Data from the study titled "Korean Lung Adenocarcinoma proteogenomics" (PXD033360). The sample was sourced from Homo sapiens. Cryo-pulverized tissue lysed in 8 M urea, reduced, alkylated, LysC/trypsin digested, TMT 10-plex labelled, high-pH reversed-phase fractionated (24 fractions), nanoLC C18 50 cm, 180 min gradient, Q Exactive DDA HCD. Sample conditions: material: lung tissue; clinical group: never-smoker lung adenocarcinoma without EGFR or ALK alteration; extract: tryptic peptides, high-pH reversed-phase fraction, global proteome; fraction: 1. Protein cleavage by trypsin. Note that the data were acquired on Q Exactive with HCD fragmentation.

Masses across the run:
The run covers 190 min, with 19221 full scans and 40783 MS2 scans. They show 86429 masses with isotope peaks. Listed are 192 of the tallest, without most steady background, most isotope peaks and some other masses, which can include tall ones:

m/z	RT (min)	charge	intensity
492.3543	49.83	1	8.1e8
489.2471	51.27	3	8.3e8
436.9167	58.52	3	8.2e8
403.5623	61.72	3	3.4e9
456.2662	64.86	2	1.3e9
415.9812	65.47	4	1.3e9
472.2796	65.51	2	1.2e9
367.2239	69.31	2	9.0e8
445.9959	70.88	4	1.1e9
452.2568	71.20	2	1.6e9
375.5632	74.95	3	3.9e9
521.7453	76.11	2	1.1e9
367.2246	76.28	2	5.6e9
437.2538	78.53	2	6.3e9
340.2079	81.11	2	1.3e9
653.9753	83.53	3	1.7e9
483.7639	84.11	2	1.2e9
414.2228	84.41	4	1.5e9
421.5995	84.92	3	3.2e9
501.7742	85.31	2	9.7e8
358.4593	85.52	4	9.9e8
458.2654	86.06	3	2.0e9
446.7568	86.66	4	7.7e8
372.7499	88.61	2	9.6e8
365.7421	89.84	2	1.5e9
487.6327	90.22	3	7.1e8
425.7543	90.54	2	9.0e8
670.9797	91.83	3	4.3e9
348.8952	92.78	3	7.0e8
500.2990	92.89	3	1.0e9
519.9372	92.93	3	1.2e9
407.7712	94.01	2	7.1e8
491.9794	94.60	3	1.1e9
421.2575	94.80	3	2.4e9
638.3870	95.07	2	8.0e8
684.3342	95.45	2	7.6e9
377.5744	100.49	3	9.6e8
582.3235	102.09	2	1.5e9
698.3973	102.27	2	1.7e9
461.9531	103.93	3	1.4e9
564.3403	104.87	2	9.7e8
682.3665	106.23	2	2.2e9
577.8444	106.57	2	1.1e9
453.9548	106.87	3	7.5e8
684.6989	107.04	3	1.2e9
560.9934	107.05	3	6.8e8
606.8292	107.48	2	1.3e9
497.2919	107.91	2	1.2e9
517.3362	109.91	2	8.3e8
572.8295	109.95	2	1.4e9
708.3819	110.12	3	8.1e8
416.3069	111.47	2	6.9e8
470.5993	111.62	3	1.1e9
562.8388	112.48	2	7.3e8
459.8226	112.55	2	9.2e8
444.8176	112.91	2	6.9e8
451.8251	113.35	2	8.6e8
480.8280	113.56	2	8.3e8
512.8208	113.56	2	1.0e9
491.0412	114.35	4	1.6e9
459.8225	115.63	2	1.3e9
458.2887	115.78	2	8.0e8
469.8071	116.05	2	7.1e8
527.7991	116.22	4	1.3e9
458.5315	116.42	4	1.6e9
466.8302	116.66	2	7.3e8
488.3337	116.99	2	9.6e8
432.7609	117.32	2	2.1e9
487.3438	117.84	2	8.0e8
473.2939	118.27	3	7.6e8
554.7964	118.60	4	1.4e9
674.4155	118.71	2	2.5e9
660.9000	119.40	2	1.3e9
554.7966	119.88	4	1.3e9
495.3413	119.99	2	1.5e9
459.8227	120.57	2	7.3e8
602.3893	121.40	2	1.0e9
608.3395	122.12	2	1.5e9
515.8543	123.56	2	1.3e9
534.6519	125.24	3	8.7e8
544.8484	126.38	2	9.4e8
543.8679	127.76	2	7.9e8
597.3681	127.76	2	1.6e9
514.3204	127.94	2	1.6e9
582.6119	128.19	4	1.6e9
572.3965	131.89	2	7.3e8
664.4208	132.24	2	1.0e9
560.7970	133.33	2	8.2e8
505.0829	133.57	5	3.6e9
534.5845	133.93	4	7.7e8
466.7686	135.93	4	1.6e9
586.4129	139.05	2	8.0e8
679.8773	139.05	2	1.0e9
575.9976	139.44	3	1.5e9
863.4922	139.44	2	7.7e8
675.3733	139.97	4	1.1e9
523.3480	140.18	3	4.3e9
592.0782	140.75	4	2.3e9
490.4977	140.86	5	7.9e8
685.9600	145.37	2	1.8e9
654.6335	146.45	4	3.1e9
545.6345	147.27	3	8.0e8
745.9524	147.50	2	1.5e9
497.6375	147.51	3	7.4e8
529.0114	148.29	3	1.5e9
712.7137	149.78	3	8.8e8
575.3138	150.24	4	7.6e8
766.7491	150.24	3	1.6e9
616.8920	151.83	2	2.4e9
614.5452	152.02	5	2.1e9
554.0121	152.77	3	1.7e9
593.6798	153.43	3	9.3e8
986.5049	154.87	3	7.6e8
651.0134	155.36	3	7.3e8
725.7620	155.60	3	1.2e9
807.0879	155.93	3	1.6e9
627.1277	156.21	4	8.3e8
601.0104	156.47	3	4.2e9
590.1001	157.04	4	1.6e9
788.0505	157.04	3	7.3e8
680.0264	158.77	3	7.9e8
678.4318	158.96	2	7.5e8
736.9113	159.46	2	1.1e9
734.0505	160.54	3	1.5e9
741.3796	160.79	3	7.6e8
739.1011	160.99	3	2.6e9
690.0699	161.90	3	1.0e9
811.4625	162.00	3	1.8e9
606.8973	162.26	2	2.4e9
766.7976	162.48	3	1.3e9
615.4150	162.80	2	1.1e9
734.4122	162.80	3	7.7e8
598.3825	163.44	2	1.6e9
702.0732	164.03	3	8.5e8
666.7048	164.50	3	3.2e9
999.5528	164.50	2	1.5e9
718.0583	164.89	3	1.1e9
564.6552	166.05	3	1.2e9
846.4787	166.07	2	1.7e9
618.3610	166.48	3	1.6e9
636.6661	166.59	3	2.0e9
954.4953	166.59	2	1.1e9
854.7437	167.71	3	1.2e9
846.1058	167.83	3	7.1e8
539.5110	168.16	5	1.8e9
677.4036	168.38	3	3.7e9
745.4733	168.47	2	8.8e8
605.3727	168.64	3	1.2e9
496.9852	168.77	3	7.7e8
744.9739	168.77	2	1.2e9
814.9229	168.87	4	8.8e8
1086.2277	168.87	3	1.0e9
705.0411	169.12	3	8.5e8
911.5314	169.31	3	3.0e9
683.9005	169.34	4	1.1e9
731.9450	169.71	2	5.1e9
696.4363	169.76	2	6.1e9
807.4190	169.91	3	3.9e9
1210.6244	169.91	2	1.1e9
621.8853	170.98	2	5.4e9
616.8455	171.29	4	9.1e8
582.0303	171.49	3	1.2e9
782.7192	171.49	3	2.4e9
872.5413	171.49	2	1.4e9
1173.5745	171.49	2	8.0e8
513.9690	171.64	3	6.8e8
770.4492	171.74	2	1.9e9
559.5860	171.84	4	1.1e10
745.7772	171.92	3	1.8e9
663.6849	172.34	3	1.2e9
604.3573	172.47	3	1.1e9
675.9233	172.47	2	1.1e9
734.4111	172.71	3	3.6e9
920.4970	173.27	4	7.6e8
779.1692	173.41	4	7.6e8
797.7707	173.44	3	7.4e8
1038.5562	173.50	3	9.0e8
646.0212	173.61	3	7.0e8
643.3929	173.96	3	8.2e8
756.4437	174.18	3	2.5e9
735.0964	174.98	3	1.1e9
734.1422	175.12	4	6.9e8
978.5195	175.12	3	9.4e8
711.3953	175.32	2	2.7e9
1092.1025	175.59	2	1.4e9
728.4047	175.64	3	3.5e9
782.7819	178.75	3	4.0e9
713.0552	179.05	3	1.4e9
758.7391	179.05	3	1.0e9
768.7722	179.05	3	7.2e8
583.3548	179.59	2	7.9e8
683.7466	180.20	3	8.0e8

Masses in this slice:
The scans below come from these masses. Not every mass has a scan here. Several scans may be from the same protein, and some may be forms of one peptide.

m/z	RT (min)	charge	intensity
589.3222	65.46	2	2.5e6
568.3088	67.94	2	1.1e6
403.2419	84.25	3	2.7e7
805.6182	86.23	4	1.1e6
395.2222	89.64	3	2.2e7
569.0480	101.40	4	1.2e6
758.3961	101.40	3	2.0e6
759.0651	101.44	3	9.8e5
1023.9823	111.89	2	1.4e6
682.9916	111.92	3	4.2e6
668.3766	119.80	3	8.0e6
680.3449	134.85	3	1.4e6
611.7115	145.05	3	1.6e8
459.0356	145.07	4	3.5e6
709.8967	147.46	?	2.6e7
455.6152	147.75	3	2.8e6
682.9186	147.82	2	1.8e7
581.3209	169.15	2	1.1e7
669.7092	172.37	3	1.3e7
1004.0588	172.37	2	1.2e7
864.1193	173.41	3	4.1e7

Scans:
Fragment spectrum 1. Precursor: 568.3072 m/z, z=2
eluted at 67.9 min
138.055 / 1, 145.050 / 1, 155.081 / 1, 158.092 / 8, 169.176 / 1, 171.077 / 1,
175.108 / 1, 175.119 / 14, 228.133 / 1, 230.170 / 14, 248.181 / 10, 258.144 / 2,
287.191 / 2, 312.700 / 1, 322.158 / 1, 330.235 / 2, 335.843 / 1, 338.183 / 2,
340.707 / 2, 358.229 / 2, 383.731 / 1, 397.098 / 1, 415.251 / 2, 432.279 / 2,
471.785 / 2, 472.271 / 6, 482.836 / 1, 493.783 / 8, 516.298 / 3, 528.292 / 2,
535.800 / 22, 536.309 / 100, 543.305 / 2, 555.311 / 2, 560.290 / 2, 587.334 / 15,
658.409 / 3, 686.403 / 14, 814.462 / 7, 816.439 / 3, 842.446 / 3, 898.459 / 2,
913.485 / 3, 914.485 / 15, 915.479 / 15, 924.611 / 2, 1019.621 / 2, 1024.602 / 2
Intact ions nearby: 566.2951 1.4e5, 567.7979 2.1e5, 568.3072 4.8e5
Top candidate: (+229.16)-GAGTAVQM(+15.99)R
Probability correct: 99%
Explained peaks: 175.119: y1; 322.158: y2; 287.191: b1; 358.229: b2; 415.251: b3; 516.298: b4; 587.334: b5; 686.403: b6; 814.462: b7; 158.092: y1-NH3; 330.235: a2; 658.409: a6; 536.309: parent-CH4SO^2+; 230.170: whole tag

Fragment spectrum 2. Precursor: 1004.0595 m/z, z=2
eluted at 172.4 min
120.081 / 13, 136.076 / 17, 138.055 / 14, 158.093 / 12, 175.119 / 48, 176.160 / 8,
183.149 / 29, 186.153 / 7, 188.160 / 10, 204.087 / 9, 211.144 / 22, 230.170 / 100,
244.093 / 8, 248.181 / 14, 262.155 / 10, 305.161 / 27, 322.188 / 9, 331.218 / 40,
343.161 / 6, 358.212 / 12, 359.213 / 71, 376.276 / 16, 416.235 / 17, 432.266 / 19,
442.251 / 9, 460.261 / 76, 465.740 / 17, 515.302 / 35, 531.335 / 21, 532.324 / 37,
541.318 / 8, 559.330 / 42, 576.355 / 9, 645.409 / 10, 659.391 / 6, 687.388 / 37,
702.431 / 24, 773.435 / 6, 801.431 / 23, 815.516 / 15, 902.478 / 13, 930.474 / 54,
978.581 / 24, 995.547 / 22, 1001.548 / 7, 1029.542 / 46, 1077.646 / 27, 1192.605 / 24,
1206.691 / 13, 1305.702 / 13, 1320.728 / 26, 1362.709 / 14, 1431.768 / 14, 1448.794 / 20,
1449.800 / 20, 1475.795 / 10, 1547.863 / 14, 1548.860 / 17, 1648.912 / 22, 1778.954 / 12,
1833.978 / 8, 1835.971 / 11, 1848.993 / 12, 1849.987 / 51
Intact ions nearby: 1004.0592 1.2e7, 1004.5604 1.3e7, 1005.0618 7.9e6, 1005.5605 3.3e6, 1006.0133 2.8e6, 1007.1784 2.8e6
Top candidate: (+229.16)-ETVQNEVYLGLPIFR
Probability correct: 99%
Explained peaks: 175.119: y1; 322.188: y2; 532.324: y4; 645.409: y5; 702.431: y6; 815.516: y7; 978.581: y8; 1077.646: y9; 1206.691: y10; 1320.728: y11; 1448.794: y12; 1547.863: y13; 1648.912: y14; 359.213: b1; 460.261: b2; 559.330: b3; 687.388: b4; 801.431: b5; 930.474: b6; 1029.542: b7; 1192.605: b8; 1362.709: b10; 1475.795: b11; 158.093: y1-NH3; 305.161: y2-NH3; 515.302: y4-NH3; 1431.768: y12-NH3; 442.251: b2-H2O; 541.318: b3-H2O; 331.218: a1; 432.266: a2; 531.335: a3; 659.391: a4; 773.435: a5; 902.478: a6; 1001.548: a7; 995.547: parent-NH3^2+; 183.149: LP-CO internal; 211.144: LP internal; 244.093: NE internal; 343.161: NEV internal; 358.212: PIF internal; 120.081: immonium F; 136.076: immonium Y; 230.170: whole tag; 1449.800: y12 iso1; 1548.860: y13 iso1

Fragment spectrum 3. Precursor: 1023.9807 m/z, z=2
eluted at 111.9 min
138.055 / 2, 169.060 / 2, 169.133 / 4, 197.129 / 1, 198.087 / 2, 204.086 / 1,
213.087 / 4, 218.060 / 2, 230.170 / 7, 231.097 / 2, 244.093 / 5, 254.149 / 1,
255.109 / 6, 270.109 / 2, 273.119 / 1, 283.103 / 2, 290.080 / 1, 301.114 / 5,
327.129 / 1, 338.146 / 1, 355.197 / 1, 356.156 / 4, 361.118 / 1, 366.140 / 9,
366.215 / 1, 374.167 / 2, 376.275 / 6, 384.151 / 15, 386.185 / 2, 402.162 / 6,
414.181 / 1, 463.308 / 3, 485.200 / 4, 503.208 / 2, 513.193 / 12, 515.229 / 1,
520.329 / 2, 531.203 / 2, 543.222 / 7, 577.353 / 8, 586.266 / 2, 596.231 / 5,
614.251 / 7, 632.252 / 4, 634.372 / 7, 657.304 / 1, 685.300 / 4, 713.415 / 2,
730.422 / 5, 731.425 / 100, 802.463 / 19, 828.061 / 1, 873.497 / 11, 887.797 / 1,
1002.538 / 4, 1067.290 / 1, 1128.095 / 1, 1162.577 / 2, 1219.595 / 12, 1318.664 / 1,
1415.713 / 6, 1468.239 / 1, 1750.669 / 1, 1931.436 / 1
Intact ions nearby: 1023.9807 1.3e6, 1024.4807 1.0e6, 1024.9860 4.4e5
Top candidate: (+42.01)-SGGGTETPVGC(+57.02)EAAPGGGSK(+229.16)
Probability correct: 99%
Explained peaks: 376.275: y1; 463.308: y2; 520.329: y3; 577.353: y4; 634.372: y5; 731.425: y6; 802.463: y7; 873.497: y8; 1002.538: y9; 1162.577: y10; 1219.595: y11; 1318.664: y12; 1415.713: y13; 244.093: b3; 301.114: b4; 402.162: b5; 531.203: b6; 632.252: b7; 713.415: y6-H2O; 169.060: b2-H2O; 283.103: b4-H2O; 384.151: b5-H2O; 513.193: b6-H2O; 273.119: a4; 374.167: a5; 503.208: a6; 169.133: PV-CO internal; 197.129: PV internal; 213.087: TE-H2O internal; 218.060: GC(+57.02) internal; 231.097: TE internal; 254.149: PVG internal; 290.080: C(+57.02)E internal; 355.197: TPVG internal; 356.156: PGGGS internal; 361.118: C(+57.02)EA internal; 414.181: PVGC(+57.02) internal; 543.222: PVGC(+57.02)E internal; 230.170: whole tag

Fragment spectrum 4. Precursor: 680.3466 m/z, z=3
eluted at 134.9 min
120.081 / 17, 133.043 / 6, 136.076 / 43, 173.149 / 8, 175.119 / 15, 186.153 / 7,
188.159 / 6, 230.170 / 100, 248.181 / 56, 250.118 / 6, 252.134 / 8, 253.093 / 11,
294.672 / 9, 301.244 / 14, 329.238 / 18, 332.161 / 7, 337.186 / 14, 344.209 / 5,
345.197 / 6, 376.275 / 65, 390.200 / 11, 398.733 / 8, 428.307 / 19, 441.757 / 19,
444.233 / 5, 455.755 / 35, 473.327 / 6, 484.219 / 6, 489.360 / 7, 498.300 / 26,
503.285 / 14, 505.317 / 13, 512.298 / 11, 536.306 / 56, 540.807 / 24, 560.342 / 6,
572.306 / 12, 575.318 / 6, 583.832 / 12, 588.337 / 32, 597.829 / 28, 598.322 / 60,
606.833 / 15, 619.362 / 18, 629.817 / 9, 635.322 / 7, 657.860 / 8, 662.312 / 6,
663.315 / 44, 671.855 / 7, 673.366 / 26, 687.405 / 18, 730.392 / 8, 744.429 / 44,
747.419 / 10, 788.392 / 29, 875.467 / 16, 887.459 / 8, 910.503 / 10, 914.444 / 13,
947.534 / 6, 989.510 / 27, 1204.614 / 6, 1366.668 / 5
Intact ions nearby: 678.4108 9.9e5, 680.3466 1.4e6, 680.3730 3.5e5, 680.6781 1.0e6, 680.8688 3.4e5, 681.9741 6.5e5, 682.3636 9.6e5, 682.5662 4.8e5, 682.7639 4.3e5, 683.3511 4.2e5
Top candidate: (+229.16)-VVC(+57.02)VGMNYVDHC(+57.02)K(+229.16)
Probability correct: 99%
Explained peaks: 376.275: y1; 536.306: y2; 673.366: y3; 337.186: y3^2+; 788.392: y4; 887.459: y5; 444.233: y5^2+; 329.238: b1; 428.307: b2; 588.337: b3; 687.405: b4; 744.429: b5; 875.467: b6; 989.510: b7; 1366.668: b10; 301.244: a1; 560.342: a3; 133.043: immonium C(cam); 136.076: immonium Y; 230.170: whole tag

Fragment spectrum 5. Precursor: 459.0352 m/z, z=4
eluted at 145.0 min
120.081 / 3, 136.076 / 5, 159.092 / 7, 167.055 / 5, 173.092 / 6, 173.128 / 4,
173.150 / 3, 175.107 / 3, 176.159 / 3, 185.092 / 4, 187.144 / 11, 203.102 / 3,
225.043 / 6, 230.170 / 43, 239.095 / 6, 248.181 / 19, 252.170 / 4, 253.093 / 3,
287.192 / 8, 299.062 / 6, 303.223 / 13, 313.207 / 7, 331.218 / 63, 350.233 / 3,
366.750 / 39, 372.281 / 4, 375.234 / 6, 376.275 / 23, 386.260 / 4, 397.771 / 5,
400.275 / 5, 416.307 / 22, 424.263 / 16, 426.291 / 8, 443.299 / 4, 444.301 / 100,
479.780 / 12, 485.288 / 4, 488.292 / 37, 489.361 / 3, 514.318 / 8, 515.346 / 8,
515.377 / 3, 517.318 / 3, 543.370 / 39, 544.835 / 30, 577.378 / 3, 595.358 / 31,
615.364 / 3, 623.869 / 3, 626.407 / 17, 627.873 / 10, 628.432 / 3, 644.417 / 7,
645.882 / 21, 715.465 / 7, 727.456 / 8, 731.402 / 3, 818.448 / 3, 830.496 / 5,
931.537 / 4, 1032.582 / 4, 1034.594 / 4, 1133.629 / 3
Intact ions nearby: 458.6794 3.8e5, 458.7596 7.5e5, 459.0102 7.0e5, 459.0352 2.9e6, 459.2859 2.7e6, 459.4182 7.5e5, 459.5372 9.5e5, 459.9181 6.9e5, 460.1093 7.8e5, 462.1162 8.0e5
Top candidate: (+229.16)-TIVTTLQDSIRK(+229.16)
Probability correct: 99%
Explained peaks: 376.275: y1; 366.750: y4^2+; 424.263: y5^2+; 488.292: y6^2+; 544.835: y7^2+; 595.358: y8^2+; 645.882: y9^2+; 331.218: b1; 444.301: b2; 543.370: b3; 644.417: b4; 515.346: y2-NH3; 628.432: y3-NH3; 715.465: y4-NH3; 830.496: y5-NH3; 479.780: y6-NH3^2+; 426.291: b2-H2O; 626.407: b4-H2O; 727.456: b5-H2O; 303.223: a1; 416.307: a2; 515.377: a3; 175.107: TT-CO internal; 185.092: TT-H2O internal; 203.102: TT internal; 230.170: whole tag

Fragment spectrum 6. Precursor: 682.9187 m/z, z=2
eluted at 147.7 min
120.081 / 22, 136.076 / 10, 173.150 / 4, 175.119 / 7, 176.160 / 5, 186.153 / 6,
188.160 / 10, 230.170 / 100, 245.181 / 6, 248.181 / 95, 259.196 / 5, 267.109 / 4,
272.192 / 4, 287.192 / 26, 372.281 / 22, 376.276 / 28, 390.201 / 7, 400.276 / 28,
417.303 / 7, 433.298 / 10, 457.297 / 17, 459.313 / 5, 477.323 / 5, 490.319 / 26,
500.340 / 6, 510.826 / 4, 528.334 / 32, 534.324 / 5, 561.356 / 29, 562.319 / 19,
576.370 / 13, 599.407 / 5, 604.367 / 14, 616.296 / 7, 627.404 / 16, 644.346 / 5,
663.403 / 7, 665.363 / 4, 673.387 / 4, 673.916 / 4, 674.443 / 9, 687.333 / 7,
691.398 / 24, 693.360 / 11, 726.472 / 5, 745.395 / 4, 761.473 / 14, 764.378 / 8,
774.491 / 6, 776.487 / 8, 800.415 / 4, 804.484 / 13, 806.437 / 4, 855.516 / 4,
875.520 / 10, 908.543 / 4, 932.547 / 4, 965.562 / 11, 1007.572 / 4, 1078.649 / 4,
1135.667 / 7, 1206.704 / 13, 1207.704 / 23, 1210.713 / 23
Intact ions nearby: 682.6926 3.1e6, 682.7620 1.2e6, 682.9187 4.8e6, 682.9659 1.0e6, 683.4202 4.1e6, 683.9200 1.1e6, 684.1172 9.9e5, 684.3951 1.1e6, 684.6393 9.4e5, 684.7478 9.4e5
Top candidate: (+229.16)-GLGFSIAGGK(+229.16)
Probability correct: 99%
Explained peaks: 376.276: y1; 433.298: y2; 490.319: y3; 561.356: y4; 674.443: y5; 761.473: y6; 908.543: y7; 965.562: y8; 1078.649: y9; 287.192: b1; 400.276: b2; 457.297: b3; 604.367: b4; 691.398: b5; 804.484: b6; 875.520: b7; 932.547: b8; 673.387: b5-H2O; 259.196: a1; 372.281: a2; 576.370: a4; 663.403: a5; 776.487: a6; 673.916: parent-H2O^2+; 120.081: immonium F; 230.170: whole tag

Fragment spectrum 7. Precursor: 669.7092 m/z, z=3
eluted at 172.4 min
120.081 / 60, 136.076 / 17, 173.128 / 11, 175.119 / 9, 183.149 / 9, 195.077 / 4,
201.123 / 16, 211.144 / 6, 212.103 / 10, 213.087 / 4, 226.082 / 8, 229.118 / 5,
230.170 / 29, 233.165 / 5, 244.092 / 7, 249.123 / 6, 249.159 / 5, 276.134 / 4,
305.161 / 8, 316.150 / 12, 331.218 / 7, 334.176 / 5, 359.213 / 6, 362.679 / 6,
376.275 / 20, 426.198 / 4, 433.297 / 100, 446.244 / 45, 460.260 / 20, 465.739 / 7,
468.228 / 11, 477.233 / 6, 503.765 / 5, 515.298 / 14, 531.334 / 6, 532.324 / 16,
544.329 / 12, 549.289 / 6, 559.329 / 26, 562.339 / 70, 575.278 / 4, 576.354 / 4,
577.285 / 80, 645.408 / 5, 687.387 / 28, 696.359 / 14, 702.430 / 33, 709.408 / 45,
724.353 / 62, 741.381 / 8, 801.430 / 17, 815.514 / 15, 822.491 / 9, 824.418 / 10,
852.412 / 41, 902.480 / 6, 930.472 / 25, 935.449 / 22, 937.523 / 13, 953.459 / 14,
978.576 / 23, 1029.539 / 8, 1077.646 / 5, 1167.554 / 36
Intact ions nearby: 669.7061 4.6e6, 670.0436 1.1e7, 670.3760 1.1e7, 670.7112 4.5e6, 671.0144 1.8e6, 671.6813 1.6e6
Same neutral mass as scan 2, at another charge and at about the same time. The peaks in common include scan 2's b7, y1, y4, y5, y6, y7, y8 and y9.
Top candidate: (+229.16)-ETVQNEVYLGLPIFR
Probability correct: 99%
Explained peaks: 175.119: y1; 532.324: y4; 645.408: y5; 702.430: y6; 815.514: y7; 978.576: y8; 1077.646: y9; 359.213: b1; 460.260: b2; 559.329: b3; 687.387: b4; 801.430: b5; 930.472: b6; 1029.539: b7; 305.161: y2-NH3; 515.298: y4-NH3; 331.218: a1; 531.334: a3; 902.480: a6; 334.176: YLG internal; 120.081: immonium F; 136.076: immonium Y; 230.170: whole tag

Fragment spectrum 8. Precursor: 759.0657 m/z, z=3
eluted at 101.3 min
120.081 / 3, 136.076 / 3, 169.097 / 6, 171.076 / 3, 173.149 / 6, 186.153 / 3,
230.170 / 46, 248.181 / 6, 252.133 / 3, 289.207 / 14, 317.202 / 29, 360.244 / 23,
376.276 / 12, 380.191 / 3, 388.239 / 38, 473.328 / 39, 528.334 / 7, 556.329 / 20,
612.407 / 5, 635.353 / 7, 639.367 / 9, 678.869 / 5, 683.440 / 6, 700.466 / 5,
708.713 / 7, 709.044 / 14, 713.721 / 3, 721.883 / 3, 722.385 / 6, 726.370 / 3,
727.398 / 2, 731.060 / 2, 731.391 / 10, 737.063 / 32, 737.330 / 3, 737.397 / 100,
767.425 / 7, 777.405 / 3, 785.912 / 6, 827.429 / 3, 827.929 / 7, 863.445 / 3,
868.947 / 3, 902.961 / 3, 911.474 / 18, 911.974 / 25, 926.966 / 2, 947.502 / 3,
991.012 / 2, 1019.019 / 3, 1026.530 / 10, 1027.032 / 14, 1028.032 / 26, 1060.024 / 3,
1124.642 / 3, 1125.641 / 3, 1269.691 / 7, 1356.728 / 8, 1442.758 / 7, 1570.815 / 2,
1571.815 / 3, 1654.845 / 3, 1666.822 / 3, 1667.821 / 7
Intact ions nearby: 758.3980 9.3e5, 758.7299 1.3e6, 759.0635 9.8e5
Top candidate: (+229.16)-SAPAM(+15.99)QSSGSFNYARPK(+229.16) via the M+2 peak
Probability correct: 99%
Explained peaks: 376.276: y1; 473.328: y2; 700.466: y4; 1124.642: y7; 1442.758: y11; 721.883: y11^2+; 1570.815: y12; 785.912: y12^2+; 317.202: b1; 388.239: b2; 556.329: b4; 612.407: y3-NH3; 683.440: y4-NH3; 777.405: y12-NH3^2+; 639.367: b5-CH4SO; 767.425: b6-CH4SO; 289.207: a1; 360.244: a2; 528.334: a4; 737.063: parent-CH4SO^3+; 120.081: immonium F; 136.076: immonium Y; 230.170: whole tag; 722.385: y11^2+ iso1; 737.397: parent-CH4SO^3+ iso1; 1125.641: y7 iso1; 1571.815: y12 iso1

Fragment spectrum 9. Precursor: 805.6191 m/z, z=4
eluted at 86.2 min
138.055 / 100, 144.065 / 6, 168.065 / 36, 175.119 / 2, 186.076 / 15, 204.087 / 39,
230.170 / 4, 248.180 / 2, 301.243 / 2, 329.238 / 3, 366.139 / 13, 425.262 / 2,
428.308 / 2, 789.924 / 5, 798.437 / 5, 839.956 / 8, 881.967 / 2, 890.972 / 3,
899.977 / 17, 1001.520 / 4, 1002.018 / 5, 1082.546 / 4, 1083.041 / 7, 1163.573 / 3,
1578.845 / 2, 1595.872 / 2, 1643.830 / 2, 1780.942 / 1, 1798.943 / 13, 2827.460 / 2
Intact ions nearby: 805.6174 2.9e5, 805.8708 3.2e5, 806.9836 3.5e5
Top candidate: (+229.16)-VVN(+1622.58)STTGPGEHLR via the M+1 peak
Probability correct: 90%
Explained peaks: 175.119: y1; 425.262: y3; 329.238: b1; 428.308: b2; 301.243: a1; 138.055: HexNAc fragment; 144.065: HexNAc fragment; 168.065: HexNAc-2H2O; 186.076: HexNAc-H2O; 204.087: HexNAc; 366.139: HexHexNAc; 798.437: Y0^2+; 899.977: Y1^2+; 1001.520: Y2^2+; 1082.546: Y3^2+; 1163.573: Y4^2+; 1595.872: Y0; 1798.943: Y1; 230.170: whole tag; 1002.018: Y2^2+ iso1; 1083.041: Y3^2+ iso1

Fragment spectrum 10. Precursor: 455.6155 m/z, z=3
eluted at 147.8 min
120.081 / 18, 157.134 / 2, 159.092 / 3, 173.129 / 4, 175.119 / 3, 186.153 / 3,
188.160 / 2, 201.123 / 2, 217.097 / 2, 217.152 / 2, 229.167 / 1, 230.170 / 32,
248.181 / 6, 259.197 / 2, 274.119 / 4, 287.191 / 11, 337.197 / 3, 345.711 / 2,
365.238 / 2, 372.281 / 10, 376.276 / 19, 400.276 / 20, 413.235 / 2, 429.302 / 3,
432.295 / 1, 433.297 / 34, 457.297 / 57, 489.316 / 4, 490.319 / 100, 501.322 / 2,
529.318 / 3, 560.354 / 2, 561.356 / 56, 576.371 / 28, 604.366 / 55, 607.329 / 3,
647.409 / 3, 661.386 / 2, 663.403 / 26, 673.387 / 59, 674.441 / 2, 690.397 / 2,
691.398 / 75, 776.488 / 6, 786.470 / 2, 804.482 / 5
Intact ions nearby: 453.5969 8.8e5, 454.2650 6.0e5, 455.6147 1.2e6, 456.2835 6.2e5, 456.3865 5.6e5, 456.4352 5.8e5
Same neutral mass as scan 6, at another charge and at about the same time. Recurring here: that scan's b4, b5, b6, y1, y2, y3, y4 and y5.
Top candidate: (+229.16)-GLGFSIAGGK(+229.16)
Probability correct: 99%
Explained peaks: 376.276: y1; 433.297: y2; 217.152: y2^2+; 490.319: y3; 561.356: y4; 674.441: y5; 287.191: b1; 400.276: b2; 457.297: b3; 604.366: b4; 691.398: b5; 804.482: b6; 673.387: b5-H2O; 786.470: b6-H2O; 259.197: a1; 372.281: a2; 429.302: a3; 576.371: a4; 663.403: a5; 776.488: a6; 173.129: SI-CO internal; 201.123: SI internal; 120.081: immonium F; 230.170: whole tag

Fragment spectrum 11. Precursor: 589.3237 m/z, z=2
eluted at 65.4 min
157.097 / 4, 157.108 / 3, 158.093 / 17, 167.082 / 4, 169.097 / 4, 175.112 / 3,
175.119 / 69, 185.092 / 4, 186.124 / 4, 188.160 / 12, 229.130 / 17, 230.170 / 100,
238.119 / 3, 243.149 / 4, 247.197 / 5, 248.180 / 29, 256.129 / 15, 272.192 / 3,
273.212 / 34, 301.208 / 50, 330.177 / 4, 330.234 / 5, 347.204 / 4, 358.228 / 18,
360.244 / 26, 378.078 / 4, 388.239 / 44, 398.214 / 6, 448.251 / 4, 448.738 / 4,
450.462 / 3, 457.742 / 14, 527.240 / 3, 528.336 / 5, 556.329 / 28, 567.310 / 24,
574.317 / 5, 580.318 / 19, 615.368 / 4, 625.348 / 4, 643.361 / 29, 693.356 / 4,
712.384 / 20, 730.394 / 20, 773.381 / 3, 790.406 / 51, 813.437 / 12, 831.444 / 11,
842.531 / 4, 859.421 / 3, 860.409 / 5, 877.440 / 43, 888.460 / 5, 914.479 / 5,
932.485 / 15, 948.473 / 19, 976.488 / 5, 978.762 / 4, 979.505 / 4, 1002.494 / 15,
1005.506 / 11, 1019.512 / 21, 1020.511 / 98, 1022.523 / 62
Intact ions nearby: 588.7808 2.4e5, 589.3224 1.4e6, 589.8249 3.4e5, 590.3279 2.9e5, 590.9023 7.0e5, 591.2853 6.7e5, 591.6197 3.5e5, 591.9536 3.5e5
Top candidate: (+229.16)-ASPASSTTAR
Probability correct: 99%
Explained peaks: 175.119: y1; 347.204: y3; 448.251: y4; 693.356: y7; 790.406: y8; 877.440: y9; 301.208: b1; 388.239: b2; 556.329: b4; 643.361: b5; 730.394: b6; 831.444: b7; 932.485: b8; 157.108: y1-H2O; 158.093: y1-NH3; 229.130: y2-NH3; 330.177: y3-NH3; 773.381: y8-NH3; 859.421: y9-H2O; 860.409: y9-NH3; 625.348: b5-H2O; 712.384: b6-H2O; 813.437: b7-H2O; 914.479: b8-H2O; 273.212: a1; 360.244: a2; 528.336: a4; 615.368: a5; 580.318: parent-H2O^2+; 157.097: SP-CO internal; 167.082: SP-H2O internal; 169.097: PA internal; 185.092: SP internal; 238.119: SPA-H2O internal; 256.129: SPA internal; 230.170: whole tag

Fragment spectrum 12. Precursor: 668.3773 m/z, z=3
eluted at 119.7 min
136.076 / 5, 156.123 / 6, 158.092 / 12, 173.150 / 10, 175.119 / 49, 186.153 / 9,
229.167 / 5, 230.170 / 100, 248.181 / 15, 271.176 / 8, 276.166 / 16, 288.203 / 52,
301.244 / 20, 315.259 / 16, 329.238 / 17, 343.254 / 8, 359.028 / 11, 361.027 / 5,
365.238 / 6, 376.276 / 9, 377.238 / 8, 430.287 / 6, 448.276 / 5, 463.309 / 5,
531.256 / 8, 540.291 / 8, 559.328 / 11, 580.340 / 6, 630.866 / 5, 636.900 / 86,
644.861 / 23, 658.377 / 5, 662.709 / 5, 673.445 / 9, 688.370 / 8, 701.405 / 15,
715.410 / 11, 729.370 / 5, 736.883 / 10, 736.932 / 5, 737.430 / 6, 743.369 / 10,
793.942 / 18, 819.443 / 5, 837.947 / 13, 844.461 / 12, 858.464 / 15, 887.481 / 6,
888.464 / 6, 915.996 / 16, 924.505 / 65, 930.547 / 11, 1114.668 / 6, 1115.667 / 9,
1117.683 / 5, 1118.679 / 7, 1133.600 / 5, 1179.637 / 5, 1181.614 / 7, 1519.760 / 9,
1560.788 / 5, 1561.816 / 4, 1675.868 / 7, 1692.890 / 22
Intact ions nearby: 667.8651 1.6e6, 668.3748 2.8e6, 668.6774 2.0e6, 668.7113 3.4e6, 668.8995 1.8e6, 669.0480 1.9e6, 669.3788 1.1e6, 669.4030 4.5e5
Top candidate: (+229.16)-VTEENK(+229.16)ELANELR
Probability correct: 99%
Explained peaks: 175.119: y1; 288.203: y2; 715.410: y6; 658.377: y9^2+; 837.947: y12^2+; 329.238: b1; 430.287: b2; 559.328: b3; 688.370: b4; 580.340: b6^2+; 644.861: b7^2+; 701.405: b8^2+; 793.942: b10^2+; 858.464: b11^2+; 158.092: y1-NH3; 271.176: y2-NH3; 301.244: a1; 230.170: whole tag

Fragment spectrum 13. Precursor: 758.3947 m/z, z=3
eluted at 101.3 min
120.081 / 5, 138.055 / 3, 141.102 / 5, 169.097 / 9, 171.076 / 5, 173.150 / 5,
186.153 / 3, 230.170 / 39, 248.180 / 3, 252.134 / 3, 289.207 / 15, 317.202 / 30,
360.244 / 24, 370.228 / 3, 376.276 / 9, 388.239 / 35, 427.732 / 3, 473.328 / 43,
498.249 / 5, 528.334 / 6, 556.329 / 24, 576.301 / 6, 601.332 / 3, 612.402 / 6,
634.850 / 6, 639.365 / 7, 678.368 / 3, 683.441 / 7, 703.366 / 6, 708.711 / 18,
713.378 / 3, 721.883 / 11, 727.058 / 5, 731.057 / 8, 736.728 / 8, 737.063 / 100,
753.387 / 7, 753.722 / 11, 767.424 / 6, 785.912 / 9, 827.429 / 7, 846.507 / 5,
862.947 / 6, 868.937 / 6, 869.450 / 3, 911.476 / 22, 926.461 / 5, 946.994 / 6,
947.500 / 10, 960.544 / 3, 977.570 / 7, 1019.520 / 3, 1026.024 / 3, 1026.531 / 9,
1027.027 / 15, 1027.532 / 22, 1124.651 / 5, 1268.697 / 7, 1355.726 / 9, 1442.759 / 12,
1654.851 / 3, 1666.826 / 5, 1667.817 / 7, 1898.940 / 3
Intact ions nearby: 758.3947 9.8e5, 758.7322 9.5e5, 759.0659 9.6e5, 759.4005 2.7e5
Top candidate: (+229.16)-SAPAM(+15.99)QSSGSFNYARPK(+229.16)
Probability correct: 99%
Explained peaks: 376.276: y1; 473.328: y2; 977.570: y6; 1124.651: y7; 1268.697: y9; 634.850: y9^2+; 1355.726: y10; 678.368: y10^2+; 1442.759: y11; 721.883: y11^2+; 785.912: y12^2+; 317.202: b1; 388.239: b2; 556.329: b4; 703.366: b5; 612.402: y3-NH3; 683.441: y4-NH3; 846.507: y5-NH3; 960.544: y6-NH3; 370.228: b2-H2O; 639.365: b5-CH4SO; 767.424: b6-CH4SO; 289.207: a1; 360.244: a2; 528.334: a4; 737.063: parent-CH4SO^3+; 141.102: AP-CO internal; 169.097: AP internal; 120.081: immonium F; 230.170: whole tag

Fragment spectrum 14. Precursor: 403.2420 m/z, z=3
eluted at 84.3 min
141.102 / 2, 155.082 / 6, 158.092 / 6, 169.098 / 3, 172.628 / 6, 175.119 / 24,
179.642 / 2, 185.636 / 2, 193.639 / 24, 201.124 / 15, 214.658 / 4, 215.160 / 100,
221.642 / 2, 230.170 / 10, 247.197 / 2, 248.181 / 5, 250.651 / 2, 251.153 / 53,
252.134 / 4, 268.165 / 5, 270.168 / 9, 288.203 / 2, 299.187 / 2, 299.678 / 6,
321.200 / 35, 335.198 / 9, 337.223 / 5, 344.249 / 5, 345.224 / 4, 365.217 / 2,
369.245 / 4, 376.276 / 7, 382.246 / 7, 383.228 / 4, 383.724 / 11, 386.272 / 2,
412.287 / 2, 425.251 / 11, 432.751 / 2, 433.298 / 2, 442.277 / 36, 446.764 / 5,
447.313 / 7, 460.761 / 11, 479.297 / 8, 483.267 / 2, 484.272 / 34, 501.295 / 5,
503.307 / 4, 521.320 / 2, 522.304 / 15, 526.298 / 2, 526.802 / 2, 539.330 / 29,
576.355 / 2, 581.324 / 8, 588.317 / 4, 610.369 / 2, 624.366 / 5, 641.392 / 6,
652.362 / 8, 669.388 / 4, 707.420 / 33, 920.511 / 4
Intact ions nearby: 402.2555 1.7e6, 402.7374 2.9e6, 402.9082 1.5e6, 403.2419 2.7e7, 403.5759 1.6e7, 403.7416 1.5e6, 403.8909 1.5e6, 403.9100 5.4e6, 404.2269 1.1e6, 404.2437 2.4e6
Top candidate: (+229.16)-RDPAPPGLR
Probability correct: 99%
Explained peaks: 175.119: y1; 288.203: y2; 345.224: y3; 442.277: y4; 221.642: y4^2+; 539.330: y5; 270.168: y5^2+; 610.369: y6; 707.420: y7; 386.272: b1; 193.639: b1^2+; 501.295: b2; 251.153: b2^2+; 299.678: b3^2+; 669.388: b4; 335.198: b4^2+; 383.724: b5^2+; 920.511: b7; 460.761: b7^2+; 158.092: y1-NH3; 425.251: y4-NH3; 522.304: y5-NH3; 484.272: b2-NH3; 581.324: b3-NH3; 652.362: b4-NH3; 641.392: a4; 141.102: PA-CO internal; 155.082: PG internal; 169.098: PA internal; 252.134: PPG internal; 268.165: PGL internal; 365.217: PPGL internal; 230.170: whole tag

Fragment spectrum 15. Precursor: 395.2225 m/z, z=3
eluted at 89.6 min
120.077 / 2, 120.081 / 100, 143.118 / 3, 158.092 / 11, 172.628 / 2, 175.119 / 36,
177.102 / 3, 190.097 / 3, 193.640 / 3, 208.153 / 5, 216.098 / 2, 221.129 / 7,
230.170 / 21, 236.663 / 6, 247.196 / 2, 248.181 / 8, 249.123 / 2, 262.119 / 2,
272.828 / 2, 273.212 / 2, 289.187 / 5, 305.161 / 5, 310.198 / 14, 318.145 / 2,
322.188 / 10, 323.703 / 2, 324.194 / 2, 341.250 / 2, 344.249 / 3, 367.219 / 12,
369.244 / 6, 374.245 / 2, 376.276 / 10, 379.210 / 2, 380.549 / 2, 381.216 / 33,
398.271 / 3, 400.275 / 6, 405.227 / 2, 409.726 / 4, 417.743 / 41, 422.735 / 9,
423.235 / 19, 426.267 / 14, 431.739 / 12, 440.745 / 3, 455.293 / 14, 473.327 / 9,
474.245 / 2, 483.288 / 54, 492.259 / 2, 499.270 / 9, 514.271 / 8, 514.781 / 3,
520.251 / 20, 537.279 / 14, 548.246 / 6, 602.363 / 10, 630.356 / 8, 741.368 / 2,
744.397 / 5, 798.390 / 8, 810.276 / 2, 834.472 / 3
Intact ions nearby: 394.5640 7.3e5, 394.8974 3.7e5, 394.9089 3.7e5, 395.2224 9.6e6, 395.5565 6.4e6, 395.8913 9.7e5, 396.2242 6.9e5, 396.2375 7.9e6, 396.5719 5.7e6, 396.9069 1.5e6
Top candidate: (+229.16)-RGGFNTFR
Probability correct: 99%
Explained peaks: 175.119: y1; 322.188: y2; 423.235: y3; 537.279: y4; 741.368: y6; 798.390: y7; 193.640: b1^2+; 324.194: b4^2+; 381.216: b5^2+; 431.739: b6^2+; 158.092: y1-NH3; 305.161: y2-NH3; 405.227: y3-H2O; 520.251: y4-NH3; 426.267: b2-NH3; 483.288: b3-NH3; 630.356: b4-NH3; 744.397: b5-NH3; 422.735: b6-H2O^2+; 216.098: NT internal; 221.129: TF-CO internal; 249.123: TF internal; 262.119: FN internal; 120.081: immonium F; 230.170: whole tag

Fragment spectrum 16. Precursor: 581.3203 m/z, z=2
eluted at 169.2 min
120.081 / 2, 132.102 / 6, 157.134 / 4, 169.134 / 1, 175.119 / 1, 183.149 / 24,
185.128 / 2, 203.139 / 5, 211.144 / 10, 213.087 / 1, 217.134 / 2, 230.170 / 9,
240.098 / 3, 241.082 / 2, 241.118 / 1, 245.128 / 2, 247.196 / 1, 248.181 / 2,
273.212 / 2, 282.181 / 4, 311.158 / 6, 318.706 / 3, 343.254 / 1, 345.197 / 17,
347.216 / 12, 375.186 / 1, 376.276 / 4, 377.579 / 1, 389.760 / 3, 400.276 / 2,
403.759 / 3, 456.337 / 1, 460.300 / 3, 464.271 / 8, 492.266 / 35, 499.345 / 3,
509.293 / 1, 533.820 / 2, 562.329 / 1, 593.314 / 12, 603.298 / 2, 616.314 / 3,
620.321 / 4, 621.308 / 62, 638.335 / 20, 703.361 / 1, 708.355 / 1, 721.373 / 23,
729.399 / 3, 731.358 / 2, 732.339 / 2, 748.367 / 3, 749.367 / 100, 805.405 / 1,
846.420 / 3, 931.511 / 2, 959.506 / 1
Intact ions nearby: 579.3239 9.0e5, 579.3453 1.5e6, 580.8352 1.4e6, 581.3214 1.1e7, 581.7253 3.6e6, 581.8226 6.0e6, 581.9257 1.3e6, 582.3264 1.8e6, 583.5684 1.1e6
Top candidate: (+229.16)-DFEQPLAI
Probability correct: 99%
Explained peaks: 132.102: y1; 203.139: y2; 345.197: b1; 492.266: b2; 621.308: b3; 749.367: b4; 846.420: b5; 959.506: b6; 185.128: y2-H2O; 603.298: b3-H2O; 731.358: b4-H2O; 732.339: b4-NH3; 464.271: a2; 593.314: a3; 721.373: a4; 931.511: a6; 183.149: PL-CO internal; 211.144: PL internal; 282.181: PLA internal; 120.081: immonium F; 230.170: whole tag

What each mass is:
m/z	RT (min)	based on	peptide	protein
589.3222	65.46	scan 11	(+229.16)-ASPASSTTAR	PDLIM1
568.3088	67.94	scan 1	(+229.16)-GAGTAVQM(+15.99)R	SCRIB
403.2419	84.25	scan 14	(+229.16)-RDPAPPGLR	SCRIB
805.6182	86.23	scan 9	(+229.16)-VVN(+1622.58)STTGPGEHLR via the M+1 peak	THBS1
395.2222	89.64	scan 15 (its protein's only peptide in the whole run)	(+229.16)-RGGFNTFR	DDX5 (rests on one peptide)
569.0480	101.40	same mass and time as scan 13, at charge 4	(+229.16)-SAPAM(+15.99)QSSGSFNYARPK(+229.16)	PALLD
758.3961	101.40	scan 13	(+229.16)-SAPAM(+15.99)QSSGSFNYARPK(+229.16)	PALLD
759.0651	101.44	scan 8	(+229.16)-SAPAM(+15.99)QSSGSFNYARPK(+229.16) via the M+2 peak	PALLD
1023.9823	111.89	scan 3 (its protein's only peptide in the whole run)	(+42.01)-SGGGTETPVGC(+57.02)EAAPGGGSK(+229.16)	BLOC1S5 (rests on one peptide)
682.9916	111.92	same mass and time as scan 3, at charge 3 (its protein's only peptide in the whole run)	(+42.01)-SGGGTETPVGC(+57.02)EAAPGGGSK(+229.16)	BLOC1S5 (rests on one peptide)
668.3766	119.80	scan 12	(+229.16)-VTEENK(+229.16)ELANELR	THBS1
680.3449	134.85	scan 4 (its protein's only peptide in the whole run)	(+229.16)-VVC(+57.02)VGMNYVDHC(+57.02)K(+229.16)	FAHD2B (or a close relative) (rests on one peptide)
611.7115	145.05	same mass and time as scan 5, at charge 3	(+229.16)-TIVTTLQDSIRK(+229.16)	THBS1
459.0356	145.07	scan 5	(+229.16)-TIVTTLQDSIRK(+229.16)	THBS1
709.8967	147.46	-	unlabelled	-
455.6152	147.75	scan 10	(+229.16)-GLGFSIAGGK(+229.16)	SCRIB
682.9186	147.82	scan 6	(+229.16)-GLGFSIAGGK(+229.16)	SCRIB
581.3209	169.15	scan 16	(+229.16)-DFEQPLAI	PDLIM1
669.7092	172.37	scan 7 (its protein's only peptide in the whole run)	(+229.16)-ETVQNEVYLGLPIFR	YJU2 (rests on one peptide)
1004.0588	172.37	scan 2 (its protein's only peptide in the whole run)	(+229.16)-ETVQNEVYLGLPIFR	YJU2 (rests on one peptide)
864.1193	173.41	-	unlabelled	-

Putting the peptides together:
- Scans 1, 6, 10 and 14: 3 peptides of Protein scribble homolog (SCRIB, Q14160). These scans cover residues 802-810, 871-880 and 1091-1099 of its 1655 residues.
- Scans 5, 9 and 12: 3 peptides of Thrombospondin-1 (THBS1, P07996). These scans cover residues 289-313 and 1065-1077 of its 1170 residues.
- Scans 11 and 16: 2 peptides of PDZ and LIM domain protein 1 (PDLIM1, O00151). These scans cover residues 23-30 and 129-138 of its 329 residues.